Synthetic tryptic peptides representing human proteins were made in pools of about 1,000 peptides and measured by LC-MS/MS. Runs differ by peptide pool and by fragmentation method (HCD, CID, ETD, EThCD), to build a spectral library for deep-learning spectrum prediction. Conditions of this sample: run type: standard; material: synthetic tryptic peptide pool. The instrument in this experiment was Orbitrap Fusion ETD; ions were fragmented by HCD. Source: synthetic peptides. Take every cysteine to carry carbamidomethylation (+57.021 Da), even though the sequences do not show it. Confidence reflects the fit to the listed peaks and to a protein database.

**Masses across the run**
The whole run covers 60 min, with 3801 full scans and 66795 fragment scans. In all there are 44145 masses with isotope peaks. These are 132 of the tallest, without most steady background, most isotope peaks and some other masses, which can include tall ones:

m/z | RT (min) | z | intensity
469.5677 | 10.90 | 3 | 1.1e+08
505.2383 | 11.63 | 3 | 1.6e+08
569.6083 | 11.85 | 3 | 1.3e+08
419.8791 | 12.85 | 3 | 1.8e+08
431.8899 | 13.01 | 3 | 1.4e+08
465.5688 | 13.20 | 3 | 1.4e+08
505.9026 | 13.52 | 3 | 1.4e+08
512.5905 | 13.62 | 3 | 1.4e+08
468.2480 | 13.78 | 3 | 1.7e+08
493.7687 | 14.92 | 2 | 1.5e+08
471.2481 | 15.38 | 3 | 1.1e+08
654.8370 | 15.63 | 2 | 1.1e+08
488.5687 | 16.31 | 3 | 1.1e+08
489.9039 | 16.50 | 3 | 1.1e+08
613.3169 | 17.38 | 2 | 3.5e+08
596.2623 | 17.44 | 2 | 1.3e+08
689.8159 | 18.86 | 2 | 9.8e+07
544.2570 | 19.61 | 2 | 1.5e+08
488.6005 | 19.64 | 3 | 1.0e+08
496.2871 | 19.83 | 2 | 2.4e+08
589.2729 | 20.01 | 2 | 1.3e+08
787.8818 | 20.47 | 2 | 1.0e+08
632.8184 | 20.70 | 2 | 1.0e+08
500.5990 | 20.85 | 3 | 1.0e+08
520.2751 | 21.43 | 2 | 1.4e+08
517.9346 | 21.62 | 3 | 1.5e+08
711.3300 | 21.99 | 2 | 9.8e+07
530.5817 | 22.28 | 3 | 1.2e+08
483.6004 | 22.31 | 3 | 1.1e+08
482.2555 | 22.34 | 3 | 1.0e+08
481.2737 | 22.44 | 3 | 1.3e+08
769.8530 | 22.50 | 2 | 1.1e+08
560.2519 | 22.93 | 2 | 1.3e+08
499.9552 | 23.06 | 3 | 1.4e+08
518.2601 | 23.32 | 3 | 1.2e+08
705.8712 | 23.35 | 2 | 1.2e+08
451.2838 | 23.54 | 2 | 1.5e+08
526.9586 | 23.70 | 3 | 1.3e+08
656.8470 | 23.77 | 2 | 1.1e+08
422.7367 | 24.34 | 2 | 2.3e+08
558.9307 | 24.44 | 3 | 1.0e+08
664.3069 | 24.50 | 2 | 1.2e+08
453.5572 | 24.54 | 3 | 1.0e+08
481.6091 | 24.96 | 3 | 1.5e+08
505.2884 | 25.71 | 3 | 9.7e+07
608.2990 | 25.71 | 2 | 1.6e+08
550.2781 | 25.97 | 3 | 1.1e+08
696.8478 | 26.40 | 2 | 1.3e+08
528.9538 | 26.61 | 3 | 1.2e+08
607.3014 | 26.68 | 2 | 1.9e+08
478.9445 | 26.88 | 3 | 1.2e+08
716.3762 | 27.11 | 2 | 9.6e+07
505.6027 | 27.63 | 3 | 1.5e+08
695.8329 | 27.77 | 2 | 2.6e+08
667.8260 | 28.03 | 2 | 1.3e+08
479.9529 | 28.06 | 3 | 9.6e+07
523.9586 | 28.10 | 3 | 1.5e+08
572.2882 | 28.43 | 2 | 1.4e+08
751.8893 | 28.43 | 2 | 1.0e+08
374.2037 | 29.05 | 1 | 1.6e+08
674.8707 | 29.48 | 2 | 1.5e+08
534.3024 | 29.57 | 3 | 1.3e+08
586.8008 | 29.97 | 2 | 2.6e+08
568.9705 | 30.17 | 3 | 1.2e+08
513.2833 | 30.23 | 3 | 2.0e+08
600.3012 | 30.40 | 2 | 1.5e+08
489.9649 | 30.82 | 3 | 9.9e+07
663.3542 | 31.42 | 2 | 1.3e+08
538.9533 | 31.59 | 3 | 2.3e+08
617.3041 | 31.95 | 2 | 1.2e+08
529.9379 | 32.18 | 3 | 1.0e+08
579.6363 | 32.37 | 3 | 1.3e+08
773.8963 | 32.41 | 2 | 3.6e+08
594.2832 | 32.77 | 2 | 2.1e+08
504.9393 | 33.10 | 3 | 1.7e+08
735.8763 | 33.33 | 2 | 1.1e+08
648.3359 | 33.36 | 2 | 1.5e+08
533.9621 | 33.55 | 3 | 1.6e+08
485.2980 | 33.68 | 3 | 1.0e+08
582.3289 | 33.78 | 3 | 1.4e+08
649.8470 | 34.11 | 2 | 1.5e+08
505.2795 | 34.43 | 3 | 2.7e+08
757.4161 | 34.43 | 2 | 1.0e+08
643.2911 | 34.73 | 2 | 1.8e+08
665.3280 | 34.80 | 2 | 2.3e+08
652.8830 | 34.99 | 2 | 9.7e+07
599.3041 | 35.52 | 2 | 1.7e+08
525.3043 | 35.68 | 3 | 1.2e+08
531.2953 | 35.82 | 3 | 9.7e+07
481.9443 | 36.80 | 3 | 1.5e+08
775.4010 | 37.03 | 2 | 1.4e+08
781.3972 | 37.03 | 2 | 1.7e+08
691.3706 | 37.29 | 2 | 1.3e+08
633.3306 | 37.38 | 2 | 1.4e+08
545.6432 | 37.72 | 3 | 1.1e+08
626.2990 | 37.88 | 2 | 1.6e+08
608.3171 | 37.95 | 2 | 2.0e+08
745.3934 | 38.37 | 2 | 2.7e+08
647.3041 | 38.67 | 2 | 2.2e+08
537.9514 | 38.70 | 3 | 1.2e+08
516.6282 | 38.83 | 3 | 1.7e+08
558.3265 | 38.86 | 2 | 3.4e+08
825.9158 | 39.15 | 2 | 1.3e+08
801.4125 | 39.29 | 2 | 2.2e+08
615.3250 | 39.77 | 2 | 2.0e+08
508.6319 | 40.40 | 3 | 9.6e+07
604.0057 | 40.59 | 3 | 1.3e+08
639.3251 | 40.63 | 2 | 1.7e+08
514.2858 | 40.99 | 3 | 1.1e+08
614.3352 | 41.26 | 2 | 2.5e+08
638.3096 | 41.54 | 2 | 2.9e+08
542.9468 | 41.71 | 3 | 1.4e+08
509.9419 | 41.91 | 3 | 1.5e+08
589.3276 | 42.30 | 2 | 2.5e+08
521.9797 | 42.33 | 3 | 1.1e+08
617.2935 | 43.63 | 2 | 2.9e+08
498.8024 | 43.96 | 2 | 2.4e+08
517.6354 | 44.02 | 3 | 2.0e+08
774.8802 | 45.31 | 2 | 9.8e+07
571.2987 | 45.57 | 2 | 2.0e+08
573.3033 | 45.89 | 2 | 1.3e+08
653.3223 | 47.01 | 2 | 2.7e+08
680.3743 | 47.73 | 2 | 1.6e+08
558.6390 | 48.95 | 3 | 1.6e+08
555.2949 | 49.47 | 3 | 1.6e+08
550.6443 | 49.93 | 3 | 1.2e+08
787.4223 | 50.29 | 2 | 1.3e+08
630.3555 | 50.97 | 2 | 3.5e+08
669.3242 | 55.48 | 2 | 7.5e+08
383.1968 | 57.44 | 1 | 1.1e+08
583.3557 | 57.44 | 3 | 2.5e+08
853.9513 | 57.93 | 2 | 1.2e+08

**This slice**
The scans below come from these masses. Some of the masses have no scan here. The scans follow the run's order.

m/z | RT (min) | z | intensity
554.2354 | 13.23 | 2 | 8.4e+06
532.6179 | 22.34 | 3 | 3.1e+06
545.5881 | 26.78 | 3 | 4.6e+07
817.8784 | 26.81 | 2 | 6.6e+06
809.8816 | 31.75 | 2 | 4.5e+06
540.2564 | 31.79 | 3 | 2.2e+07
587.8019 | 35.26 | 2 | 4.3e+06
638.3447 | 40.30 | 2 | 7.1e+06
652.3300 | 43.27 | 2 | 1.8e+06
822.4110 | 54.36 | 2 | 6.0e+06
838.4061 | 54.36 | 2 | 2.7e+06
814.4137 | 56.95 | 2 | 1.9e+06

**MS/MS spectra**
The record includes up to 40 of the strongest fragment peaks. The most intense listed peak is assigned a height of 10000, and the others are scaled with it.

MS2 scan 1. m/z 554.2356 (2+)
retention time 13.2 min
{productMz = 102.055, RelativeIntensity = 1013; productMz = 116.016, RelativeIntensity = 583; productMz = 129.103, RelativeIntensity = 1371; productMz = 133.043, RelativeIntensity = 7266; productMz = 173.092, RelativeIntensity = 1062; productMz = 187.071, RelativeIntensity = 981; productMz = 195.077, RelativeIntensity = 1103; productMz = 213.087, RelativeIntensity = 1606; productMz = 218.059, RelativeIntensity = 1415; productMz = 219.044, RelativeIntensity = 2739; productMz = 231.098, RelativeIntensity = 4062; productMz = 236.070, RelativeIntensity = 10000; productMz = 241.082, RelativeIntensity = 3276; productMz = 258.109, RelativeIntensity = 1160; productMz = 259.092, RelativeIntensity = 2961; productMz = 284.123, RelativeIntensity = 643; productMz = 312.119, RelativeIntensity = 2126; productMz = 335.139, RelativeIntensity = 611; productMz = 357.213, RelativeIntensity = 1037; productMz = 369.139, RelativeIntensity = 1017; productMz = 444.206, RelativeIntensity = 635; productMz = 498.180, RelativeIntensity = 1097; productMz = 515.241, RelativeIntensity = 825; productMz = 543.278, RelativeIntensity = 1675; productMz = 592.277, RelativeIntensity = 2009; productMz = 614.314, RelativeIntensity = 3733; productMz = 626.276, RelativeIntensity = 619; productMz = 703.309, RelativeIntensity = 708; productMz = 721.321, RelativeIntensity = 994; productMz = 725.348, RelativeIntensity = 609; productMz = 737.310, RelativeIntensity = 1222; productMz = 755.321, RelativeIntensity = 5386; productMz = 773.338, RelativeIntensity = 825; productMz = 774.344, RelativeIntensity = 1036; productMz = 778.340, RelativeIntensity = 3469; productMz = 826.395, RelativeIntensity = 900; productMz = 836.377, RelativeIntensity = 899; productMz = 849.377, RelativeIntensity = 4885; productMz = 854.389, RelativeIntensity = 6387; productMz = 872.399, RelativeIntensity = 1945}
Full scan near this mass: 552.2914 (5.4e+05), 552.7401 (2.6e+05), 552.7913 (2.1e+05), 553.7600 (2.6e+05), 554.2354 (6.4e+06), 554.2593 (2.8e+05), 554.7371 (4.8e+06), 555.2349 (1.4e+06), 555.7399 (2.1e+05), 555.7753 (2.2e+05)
Peptide call: EEAGEKEVCG
Reliability: 99%
Fragment annotation:
mz,ion
102.055,a1
133.043,imm. C(cam)
187.071,internal-GE
218.059,y2-H2O
231.098,a2
236.070,y2
241.082,b2-H2O
258.109,internal-EAG
259.092,b2
312.119,b3-H2O
335.139,y3
357.213,internal-KEV
369.139,b4-H2O
444.206,internal-GEKE
498.180,b5-H2O
592.277,y5
626.276,b6-H2O
703.309,y6-H2O
721.321,y6
755.321,b7-H2O
773.338,b7
778.340,y7
849.377,y8
854.389,b8-H2O
872.399,b8

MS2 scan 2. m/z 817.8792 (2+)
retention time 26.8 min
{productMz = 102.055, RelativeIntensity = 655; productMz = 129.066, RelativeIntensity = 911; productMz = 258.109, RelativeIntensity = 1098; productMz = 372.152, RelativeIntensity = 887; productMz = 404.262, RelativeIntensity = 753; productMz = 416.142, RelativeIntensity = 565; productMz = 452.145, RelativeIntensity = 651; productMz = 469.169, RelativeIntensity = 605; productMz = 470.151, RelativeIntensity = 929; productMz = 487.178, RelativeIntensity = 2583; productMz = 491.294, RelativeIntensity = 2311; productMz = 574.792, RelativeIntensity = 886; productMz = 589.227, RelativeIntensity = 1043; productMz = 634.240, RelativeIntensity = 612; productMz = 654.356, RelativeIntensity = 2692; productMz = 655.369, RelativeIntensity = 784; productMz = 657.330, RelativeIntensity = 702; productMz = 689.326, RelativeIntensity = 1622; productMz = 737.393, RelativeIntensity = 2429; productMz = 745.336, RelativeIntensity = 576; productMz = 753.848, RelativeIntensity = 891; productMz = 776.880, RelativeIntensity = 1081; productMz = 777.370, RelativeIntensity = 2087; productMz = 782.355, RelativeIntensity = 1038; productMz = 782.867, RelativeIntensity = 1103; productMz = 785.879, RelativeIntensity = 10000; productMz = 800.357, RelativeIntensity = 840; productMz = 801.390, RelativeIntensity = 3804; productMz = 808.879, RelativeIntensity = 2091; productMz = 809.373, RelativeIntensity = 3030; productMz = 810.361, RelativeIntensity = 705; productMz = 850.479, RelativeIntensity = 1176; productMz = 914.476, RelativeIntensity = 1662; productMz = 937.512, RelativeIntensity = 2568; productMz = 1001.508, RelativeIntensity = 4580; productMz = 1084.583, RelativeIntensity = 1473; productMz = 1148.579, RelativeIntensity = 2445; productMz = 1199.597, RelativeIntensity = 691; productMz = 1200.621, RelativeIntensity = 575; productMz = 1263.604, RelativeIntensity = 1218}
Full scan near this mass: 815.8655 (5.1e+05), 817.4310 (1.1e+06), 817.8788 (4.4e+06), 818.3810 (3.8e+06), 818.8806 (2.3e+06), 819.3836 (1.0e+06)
Peptide call: AGENDFSIM[Oxidation]YSTRK
Reliability: 99%
Fragment annotation:
mz,ion
102.055,imm. E
129.066,b2
258.109,b3
372.152,b4
404.262,y3
416.142,internal-GEND
469.169,b5-H2O
470.151,b5-NH3
487.178,b5
491.294,y4
574.792,y9^2
634.240,b6
654.356,y5
655.369,y5 13C
657.330,y11-CH4SO^2
689.326,y11^2
737.393,y6-CH4SO
745.336,y12-NH3^2
753.848,y12^2
782.355,y13^2
782.867,y13^2 13C
785.879,parent-CH4SO^2
801.390,y6
808.879,parent-H2O^2
809.373,parent-H2O^2 13C
850.479,y7-CH4SO
914.476,y7
937.512,y8-CH4SO
1001.508,y8
1084.583,y9-CH4SO
1148.579,y9
1199.597,y10-CH4SO
1263.604,y10

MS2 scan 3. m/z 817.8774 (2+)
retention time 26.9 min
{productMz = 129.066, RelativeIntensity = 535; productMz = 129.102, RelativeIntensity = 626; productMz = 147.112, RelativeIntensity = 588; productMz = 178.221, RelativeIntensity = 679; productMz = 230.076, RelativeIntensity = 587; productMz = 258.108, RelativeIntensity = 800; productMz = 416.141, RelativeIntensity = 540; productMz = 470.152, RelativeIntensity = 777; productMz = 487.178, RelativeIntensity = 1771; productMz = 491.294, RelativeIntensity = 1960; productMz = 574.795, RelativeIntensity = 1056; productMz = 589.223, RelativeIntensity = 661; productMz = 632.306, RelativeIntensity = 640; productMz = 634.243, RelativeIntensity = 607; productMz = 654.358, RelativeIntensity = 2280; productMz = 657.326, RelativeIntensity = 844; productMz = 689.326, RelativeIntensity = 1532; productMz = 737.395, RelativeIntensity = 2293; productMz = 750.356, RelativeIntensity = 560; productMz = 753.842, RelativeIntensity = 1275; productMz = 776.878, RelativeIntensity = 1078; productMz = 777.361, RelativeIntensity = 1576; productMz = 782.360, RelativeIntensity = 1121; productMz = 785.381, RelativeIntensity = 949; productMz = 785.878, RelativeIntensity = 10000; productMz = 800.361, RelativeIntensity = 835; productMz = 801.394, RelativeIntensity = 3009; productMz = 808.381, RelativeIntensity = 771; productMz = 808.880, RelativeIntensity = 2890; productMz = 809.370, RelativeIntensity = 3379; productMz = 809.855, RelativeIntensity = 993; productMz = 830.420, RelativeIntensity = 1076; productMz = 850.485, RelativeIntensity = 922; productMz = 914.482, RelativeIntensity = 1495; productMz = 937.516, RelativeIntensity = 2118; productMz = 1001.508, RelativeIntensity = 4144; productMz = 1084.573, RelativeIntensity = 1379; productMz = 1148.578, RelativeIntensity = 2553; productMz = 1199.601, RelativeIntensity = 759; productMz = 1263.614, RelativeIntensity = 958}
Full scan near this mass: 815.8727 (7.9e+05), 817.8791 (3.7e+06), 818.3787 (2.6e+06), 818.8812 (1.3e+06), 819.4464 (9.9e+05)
The same precursor as scan 2 and at about the same time. Recurring here: that scan's y7, y8, y9, y9^2, y10, y11^2, y12^2 and y13^2.
Peptide call: AGENDFSIM[Oxidation]YSTRK
Reliability: 99%
Fragment annotation:
mz,ion
129.066,b2
129.102,y1-H2O
147.112,y1
230.076,internal-ND
258.108,b3
416.141,internal-GEND
470.152,b5-NH3
487.178,b5
491.294,y4
574.795,y9^2
632.306,y10^2
634.243,b6
654.358,y5
657.326,y11-CH4SO^2
689.326,y11^2
737.395,y6-CH4SO
750.356,y13-CH4SO^2
753.842,y12^2
782.360,y13^2
785.878,parent-CH4SO^2
801.394,y6
808.880,parent-H2O^2
809.370,parent-NH3^2
850.485,y7-CH4SO
914.482,y7
937.516,y8-CH4SO
1001.508,y8
1084.573,y9-CH4SO
1148.578,y9
1199.601,y10-CH4SO
1263.614,y10

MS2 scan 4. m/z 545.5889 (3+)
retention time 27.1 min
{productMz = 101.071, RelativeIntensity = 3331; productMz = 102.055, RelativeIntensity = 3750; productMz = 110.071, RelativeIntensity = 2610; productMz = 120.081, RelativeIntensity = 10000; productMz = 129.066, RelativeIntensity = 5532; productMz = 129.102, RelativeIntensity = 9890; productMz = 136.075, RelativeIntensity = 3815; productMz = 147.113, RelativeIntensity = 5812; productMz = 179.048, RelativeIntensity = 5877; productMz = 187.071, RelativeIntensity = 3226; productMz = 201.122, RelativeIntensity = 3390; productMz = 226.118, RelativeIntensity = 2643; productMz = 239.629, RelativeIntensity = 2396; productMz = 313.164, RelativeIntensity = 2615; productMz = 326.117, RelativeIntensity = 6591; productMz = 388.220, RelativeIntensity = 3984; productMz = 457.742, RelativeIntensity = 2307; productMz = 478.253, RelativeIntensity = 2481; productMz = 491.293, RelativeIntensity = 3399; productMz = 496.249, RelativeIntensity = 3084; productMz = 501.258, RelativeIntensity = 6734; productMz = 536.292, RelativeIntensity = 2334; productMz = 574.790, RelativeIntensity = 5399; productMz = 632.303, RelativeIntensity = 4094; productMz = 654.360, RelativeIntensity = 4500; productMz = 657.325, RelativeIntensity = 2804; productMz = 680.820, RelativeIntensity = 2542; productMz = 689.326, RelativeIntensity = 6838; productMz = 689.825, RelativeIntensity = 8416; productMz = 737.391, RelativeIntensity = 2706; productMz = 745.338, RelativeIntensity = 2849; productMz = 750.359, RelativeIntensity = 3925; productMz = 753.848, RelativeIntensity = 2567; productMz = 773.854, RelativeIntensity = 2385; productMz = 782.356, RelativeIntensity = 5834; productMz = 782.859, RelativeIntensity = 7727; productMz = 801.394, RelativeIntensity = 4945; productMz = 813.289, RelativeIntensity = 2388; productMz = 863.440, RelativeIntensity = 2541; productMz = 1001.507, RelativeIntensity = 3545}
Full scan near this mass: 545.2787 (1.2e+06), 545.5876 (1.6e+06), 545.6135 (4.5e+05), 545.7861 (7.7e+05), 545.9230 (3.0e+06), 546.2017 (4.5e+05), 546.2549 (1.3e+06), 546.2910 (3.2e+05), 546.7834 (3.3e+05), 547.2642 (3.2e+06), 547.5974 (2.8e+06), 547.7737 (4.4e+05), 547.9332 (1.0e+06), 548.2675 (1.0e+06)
The same neutral mass as scan 2, in a different charge state and at about the same time. Shared peaks include scan 2's y4, y5, y6, y8, y9^2, y11^2, y12^2 and y13^2.
Peptide call: AGENDFSIM[Oxidation]YSTRK
Reliability: 99%
Fragment annotation:
mz,ion
101.071,a2
102.055,imm. E
120.081,imm. F
129.066,b2
129.102,y1-H2O
136.075,imm. Y
147.113,y1
187.071,internal-GE
201.122,internal-SI
457.742,y7^2
491.293,y4
501.258,y8^2
574.790,y9^2
632.303,y10^2
654.360,y5
657.325,y11-CH4SO^2
680.820,y11-NH3^2
689.326,y11^2
689.825,y11^2 13C
737.391,y6-CH4SO
745.338,y12-NH3^2
750.359,y13-CH4SO^2
753.848,y12^2
773.854,y13-NH3^2
782.356,y13^2
782.859,y13^2 13C
801.394,y6
1001.507,y8

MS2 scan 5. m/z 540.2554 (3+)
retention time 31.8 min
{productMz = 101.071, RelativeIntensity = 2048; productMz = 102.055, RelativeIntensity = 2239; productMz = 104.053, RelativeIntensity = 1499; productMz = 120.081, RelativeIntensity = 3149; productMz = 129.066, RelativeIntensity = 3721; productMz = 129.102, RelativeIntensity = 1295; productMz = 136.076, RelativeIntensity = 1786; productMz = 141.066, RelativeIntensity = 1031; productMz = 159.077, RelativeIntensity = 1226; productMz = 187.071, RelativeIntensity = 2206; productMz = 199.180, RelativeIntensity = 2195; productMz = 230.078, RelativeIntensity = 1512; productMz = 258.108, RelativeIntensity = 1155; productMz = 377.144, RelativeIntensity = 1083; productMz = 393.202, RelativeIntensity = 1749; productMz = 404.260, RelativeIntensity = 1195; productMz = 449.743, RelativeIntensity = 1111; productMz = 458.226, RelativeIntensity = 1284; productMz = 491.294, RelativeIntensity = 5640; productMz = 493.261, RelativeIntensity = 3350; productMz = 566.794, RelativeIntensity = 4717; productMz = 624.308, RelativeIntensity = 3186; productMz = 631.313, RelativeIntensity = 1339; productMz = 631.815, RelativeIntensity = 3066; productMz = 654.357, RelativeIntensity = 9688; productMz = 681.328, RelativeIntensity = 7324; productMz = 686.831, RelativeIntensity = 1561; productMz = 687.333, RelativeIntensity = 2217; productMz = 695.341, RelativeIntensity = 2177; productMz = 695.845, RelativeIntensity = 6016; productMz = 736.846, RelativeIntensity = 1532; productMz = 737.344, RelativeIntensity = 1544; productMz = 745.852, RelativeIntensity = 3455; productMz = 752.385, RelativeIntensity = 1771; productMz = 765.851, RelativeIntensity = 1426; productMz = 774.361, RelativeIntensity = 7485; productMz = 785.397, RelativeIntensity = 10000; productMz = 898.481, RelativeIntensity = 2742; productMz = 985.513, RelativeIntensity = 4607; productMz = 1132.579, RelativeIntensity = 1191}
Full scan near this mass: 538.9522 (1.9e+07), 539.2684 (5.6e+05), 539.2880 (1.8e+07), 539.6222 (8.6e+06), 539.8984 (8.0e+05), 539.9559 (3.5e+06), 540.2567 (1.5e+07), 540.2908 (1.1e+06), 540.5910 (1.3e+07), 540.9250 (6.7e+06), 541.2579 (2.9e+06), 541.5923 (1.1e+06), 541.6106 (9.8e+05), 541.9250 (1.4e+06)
Compared with scan 3, this peptide measures about 16.00 Da lighter. The peaks in common include scan 3's b2, b3, y4 and y5. Moved by the same mass, divided by the ion's charge: that scan's y6 to 785.397, y7 to 898.481, y8 to 985.513, y9 to 1132.579, y9^2 to 566.794.
Peptide call: AGENDFSIMYSTRK
Reliability: 99%
Fragment annotation:
mz,ion
101.071,a2
102.055,imm. E
104.053,imm. M
120.081,imm. F
129.066,b2
129.102,y1-H2O
136.076,imm. Y
159.077,internal-GE-CO
187.071,internal-GE
230.078,internal-ND
258.108,b3
377.144,internal-NDF
393.202,y6^2
404.260,y3
449.743,y7^2
491.294,y4
493.261,y8^2
566.794,y9^2
624.308,y10^2
654.357,y5
681.328,y11^2
737.344,y12-NH3^2
745.852,y12^2
765.851,y13-NH3^2
774.361,y13^2
785.397,y6
898.481,y7
985.513,y8
1132.579,y9

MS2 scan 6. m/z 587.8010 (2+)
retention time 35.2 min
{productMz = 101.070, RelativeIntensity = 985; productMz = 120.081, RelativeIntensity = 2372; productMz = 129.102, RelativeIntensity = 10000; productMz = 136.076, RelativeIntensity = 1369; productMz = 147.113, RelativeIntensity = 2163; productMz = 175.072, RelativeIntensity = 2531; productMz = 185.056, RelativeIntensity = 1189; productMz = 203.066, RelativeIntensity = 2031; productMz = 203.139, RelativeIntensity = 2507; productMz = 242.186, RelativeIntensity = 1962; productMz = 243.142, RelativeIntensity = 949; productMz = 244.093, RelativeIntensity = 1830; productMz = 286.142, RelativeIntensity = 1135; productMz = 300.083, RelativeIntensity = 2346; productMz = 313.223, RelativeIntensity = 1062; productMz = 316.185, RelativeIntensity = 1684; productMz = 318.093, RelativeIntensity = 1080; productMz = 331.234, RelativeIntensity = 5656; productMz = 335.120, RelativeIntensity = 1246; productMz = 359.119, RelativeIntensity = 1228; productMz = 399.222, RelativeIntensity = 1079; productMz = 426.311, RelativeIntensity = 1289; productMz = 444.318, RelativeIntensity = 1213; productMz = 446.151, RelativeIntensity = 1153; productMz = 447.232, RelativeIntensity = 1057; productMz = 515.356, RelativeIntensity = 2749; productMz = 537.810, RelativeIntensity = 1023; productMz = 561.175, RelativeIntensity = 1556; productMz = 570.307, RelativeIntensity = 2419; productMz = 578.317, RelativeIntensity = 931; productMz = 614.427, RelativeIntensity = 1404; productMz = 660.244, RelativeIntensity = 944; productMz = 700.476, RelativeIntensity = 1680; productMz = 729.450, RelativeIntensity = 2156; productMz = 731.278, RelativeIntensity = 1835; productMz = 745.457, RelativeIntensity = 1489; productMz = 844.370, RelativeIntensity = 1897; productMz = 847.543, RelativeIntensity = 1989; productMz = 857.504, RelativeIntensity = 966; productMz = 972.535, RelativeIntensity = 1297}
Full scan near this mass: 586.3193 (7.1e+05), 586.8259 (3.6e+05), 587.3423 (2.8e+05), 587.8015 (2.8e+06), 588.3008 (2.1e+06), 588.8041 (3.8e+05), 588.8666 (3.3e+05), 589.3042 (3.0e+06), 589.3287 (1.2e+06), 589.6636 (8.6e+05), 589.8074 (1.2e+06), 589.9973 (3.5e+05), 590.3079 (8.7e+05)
Peptide call: DSDQDVALKLA
Reliability: 99%
Fragment annotation:
mz,ion
101.070,imm. Q
175.072,a2
185.056,b2-H2O
203.066,b2
203.139,y2
242.186,internal-LK
244.093,internal-DQ
286.142,internal-DVA
300.083,b3-H2O
313.223,y3-H2O
318.093,b3
331.234,y3
359.119,internal-DQD
399.222,internal-DVAL
426.311,y4-H2O
444.318,y4
446.151,b4
515.356,y5
561.175,b5
614.427,y6
660.244,b6
729.450,y7
731.278,b7
844.370,b8
857.504,y8
972.535,y9

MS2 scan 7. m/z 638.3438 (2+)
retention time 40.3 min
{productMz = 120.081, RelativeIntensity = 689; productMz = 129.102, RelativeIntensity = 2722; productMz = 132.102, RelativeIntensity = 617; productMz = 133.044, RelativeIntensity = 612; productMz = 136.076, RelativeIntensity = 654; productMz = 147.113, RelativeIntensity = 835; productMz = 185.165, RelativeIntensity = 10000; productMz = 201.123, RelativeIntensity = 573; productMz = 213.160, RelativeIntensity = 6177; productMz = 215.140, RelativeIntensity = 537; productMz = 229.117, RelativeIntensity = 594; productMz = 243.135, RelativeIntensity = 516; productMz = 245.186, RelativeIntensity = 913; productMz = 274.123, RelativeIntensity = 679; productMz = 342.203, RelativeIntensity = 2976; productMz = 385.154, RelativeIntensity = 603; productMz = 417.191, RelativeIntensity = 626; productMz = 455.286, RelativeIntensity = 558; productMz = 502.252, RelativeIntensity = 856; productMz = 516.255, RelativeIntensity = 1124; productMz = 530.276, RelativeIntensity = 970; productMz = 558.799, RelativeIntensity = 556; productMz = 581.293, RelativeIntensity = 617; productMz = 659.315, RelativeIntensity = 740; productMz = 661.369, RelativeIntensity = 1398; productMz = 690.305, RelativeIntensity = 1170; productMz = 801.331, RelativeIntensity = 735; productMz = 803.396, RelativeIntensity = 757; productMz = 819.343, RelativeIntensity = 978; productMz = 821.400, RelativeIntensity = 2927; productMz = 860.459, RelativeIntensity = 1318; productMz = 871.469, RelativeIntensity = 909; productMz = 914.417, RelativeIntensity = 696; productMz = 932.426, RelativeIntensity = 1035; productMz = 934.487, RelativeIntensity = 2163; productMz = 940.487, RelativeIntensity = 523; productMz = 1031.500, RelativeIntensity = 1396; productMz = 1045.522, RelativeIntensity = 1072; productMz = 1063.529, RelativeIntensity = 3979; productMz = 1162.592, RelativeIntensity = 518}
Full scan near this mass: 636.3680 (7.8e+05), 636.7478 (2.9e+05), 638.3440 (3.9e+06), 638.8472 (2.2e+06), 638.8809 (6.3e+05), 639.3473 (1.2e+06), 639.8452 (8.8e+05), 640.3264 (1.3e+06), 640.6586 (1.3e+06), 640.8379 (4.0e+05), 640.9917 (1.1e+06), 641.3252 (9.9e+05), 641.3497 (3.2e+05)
Peptide call: LVELCKQCLL
Reliability: 99%
Fragment annotation:
mz,ion
132.102,y1
133.044,imm. C(cam)
185.165,a2
201.123,internal-VE-CO
213.160,b2
215.140,internal-EL-CO
229.117,internal-VE
243.135,internal-EL
245.186,y2
274.123,internal-LC
342.203,b3
417.191,internal-CKQ
455.286,b4
516.255,b8^2
530.276,internal-LCKQ
661.369,y5
821.400,y6
871.469,b7
934.487,y7
1031.500,b8
1045.522,y8-H2O
1063.529,y8
1162.592,y9

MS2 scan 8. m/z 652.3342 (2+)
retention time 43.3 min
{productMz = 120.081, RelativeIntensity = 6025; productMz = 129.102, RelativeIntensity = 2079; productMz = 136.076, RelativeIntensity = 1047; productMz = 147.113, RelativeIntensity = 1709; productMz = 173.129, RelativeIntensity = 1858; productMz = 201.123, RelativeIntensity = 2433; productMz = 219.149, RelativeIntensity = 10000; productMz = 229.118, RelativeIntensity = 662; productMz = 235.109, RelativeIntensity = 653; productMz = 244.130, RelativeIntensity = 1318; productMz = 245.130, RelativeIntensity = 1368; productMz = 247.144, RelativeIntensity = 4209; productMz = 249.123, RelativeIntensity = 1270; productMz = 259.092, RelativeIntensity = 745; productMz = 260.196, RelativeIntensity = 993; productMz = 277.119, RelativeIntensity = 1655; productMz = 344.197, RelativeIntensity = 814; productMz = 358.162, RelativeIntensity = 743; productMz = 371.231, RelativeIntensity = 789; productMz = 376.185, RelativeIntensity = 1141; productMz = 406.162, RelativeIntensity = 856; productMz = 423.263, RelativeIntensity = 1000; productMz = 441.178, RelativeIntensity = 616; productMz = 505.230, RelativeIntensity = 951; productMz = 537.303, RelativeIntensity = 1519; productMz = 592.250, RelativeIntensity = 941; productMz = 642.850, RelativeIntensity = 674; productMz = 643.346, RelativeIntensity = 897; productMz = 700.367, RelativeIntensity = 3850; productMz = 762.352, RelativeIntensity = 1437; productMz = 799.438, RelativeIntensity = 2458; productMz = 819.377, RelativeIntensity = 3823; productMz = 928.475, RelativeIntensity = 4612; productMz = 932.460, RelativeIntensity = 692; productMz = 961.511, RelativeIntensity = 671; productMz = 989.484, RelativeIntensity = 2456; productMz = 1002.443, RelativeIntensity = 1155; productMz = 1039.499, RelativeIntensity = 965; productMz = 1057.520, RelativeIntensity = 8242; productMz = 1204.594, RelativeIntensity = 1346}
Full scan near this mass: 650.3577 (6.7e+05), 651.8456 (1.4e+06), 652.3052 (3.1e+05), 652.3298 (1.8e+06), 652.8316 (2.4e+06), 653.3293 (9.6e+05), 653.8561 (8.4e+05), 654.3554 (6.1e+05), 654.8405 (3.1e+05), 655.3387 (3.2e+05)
Peptide call: VFEEVYNYLK
Reliability: 99%
Fragment annotation:
mz,ion
120.081,imm. F
129.102,y1-H2O
136.076,imm. Y
147.113,y1
201.123,internal-EV-CO
219.149,a2
229.118,internal-EV
247.144,b2
249.123,internal-FE-CO
259.092,internal-EE
260.196,y2
277.119,internal-FE
358.162,internal-EEV
376.185,b3
406.162,internal-FEE
423.263,y3
441.178,internal-YNY
505.230,b4
537.303,y4
700.367,y5
799.438,y6
928.475,y7
1039.499,y8-H2O
1057.520,y8
1204.594,y9

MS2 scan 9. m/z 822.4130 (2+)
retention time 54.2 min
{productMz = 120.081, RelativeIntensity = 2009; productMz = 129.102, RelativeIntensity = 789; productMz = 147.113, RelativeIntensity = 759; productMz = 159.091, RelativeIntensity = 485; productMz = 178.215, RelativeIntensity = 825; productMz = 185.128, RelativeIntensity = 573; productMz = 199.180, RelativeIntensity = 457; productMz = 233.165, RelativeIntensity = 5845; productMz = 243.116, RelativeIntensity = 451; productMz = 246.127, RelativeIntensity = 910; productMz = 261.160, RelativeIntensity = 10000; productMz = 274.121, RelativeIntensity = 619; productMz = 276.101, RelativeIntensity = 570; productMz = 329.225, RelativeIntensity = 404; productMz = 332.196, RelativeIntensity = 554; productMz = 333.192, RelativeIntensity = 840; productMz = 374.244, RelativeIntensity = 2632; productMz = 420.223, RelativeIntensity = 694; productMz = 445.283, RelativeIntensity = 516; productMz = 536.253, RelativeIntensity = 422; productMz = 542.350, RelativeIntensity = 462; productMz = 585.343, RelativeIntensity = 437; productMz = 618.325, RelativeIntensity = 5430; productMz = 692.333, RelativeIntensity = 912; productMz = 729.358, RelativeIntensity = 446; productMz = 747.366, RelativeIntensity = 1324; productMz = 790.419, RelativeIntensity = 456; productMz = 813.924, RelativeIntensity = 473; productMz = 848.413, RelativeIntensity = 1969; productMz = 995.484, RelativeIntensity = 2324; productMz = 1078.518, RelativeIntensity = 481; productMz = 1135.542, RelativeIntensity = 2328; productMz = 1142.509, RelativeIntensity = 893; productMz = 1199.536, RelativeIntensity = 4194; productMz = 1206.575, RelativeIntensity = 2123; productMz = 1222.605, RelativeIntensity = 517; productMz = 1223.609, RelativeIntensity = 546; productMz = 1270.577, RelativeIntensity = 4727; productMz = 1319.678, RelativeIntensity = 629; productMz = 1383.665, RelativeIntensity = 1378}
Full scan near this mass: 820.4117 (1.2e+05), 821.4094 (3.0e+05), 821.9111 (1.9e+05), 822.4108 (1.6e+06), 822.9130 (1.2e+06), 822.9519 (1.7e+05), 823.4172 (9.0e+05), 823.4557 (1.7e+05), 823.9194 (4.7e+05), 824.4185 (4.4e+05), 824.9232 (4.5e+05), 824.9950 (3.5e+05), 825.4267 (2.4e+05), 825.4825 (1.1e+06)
Peptide call: FLIAGM[Oxidation]FTEPTSWK
Reliability: 99%
Fragment annotation:
mz,ion
120.081,imm. F
129.102,y1-H2O
147.113,y1
159.091,imm. W
185.128,internal-IA
233.165,a2
246.127,internal-SW-CO
261.160,b2
274.121,internal-SW
276.101,internal-AGM[Oxidation]
333.192,y2
374.244,b3
420.223,y3
445.283,b4
585.343,b6-CH4SO
618.325,y5
692.333,y12^2
729.358,y6-H2O
747.366,y6
790.419,parent-CH4SO^2
848.413,y7
995.484,y8
1078.518,y9-CH4SO
1135.542,y10-CH4SO
1142.509,y9
1199.536,y10
1206.575,b11-H2O
1270.577,y11
1319.678,y12-CH4SO
1383.665,y12

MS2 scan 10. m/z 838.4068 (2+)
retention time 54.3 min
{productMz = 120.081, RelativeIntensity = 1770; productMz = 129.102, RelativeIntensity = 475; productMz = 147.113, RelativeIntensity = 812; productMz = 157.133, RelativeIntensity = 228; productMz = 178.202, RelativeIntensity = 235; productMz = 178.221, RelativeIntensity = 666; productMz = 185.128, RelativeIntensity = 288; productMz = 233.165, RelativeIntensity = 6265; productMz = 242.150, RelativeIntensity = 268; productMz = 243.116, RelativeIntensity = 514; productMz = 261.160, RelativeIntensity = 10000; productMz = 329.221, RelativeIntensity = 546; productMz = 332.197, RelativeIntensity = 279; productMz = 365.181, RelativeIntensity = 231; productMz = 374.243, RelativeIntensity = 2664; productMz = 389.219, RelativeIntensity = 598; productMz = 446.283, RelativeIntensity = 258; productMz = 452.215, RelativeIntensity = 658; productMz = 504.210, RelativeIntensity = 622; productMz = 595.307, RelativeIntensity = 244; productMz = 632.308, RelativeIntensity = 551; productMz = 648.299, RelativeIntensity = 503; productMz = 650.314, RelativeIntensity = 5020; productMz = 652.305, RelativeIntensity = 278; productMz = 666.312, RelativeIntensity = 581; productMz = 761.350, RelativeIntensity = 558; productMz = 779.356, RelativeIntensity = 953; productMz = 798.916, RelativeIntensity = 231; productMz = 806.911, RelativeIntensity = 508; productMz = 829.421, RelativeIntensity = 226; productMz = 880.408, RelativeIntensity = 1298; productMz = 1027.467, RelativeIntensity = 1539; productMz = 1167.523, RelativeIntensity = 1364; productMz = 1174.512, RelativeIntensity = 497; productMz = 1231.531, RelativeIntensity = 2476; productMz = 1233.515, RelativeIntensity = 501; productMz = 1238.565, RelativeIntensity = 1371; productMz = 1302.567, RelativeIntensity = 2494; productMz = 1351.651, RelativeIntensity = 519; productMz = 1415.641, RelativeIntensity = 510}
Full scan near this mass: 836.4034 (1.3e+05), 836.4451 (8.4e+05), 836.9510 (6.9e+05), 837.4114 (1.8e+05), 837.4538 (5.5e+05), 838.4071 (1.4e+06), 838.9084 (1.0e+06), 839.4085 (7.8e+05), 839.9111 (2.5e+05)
Against scan 9, the neutral mass is about 31.99 Da heavier. Recurring here: scan 9's b2, b3 and y1. Moved by the same mass: scan 9's y2 to 365.181, y3 to 452.215, y5 to 650.314, y6 to 779.356, y7 to 880.408.
Peptide call: FLIAGM[Oxidation]FTEPTSW[Dioxidation]K
Reliability: 90%
Fragment annotation:
mz,ion
120.081,imm. F
129.102,y1-H2O
147.113,y1
157.133,internal-IA-CO
185.128,internal-IA
233.165,a2
242.150,internal-IAG
261.160,b2
365.181,y2
374.243,b3
452.215,y3
504.210,internal-PTSW[Dioxidation]
632.308,y5-H2O
650.314,y5
761.350,y6-H2O
779.356,y6
880.408,y7
1027.467,y8
1167.523,y10-CH4SO
1174.512,y9
1231.531,y10
1238.565,y11-CH4SO
1302.567,y11
1351.651,y12-CH4SO
1415.641,y12

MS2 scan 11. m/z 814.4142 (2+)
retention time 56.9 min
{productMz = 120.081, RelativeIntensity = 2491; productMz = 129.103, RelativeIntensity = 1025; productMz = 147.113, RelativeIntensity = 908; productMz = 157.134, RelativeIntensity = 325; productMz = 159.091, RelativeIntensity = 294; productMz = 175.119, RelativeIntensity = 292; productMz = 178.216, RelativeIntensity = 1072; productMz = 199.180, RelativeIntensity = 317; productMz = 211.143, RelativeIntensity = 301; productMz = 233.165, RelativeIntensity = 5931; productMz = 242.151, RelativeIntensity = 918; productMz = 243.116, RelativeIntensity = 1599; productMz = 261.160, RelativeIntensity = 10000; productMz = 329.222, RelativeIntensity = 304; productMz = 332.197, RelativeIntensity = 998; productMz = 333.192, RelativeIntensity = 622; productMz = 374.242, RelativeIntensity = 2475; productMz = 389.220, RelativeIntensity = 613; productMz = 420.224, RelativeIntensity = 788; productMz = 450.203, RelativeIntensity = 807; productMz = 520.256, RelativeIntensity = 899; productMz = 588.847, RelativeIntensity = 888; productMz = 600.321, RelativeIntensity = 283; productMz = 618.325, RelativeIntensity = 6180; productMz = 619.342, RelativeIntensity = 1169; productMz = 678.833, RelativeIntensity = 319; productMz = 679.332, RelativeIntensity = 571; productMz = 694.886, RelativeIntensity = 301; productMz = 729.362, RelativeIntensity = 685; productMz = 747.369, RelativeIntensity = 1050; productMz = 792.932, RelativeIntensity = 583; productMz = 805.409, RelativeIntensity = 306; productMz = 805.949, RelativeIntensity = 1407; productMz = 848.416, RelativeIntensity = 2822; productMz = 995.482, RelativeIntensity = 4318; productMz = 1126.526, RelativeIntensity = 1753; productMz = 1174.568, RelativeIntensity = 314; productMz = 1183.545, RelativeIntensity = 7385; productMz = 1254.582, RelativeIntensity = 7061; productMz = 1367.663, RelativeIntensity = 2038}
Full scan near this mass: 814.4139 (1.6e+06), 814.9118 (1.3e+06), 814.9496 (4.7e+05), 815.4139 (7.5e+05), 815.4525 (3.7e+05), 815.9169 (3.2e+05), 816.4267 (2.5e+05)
Against scan 9, this peptide measures about 16.00 Da lighter. Recurring here: that scan's b3, y1, y2, y3, y5, y6, y7 and y8. Moved by the same mass: that scan's y9 to 1126.526, y10 to 1183.545, y11 to 1254.582, y12 to 1367.663.
Peptide call: FLIAGMFTEPTSWK
Reliability: 99%
Fragment annotation:
mz,ion
120.081,imm. F
129.103,y1-H2O
147.113,y1
159.091,imm. W
233.165,a2
242.151,internal-IAG
261.160,b2
333.192,y2
374.242,b3
420.224,y3
618.325,y5
729.362,y6-H2O
747.369,y6
805.409,parent-H2O^2
848.416,y7
995.482,y8
1126.526,y9
1183.545,y10
1254.582,y11
1367.663,y12

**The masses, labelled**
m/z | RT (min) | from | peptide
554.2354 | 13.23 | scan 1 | EEAGEKEVCG
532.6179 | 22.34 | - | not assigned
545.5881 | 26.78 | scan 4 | AGENDFSIM[Oxidation]YSTRK
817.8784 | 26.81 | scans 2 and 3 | AGENDFSIM[Oxidation]YSTRK
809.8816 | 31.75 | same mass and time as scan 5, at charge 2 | AGENDFSIMYSTRK
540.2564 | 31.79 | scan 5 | AGENDFSIMYSTRK
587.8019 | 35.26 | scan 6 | DSDQDVALKLA
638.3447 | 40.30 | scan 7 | LVELCKQCLL
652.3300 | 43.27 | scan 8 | VFEEVYNYLK
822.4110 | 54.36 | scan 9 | FLIAGM[Oxidation]FTEPTSWK
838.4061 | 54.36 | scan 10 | FLIAGM[Oxidation]FTEPTSW[Dioxidation]K
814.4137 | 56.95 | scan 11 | FLIAGMFTEPTSWK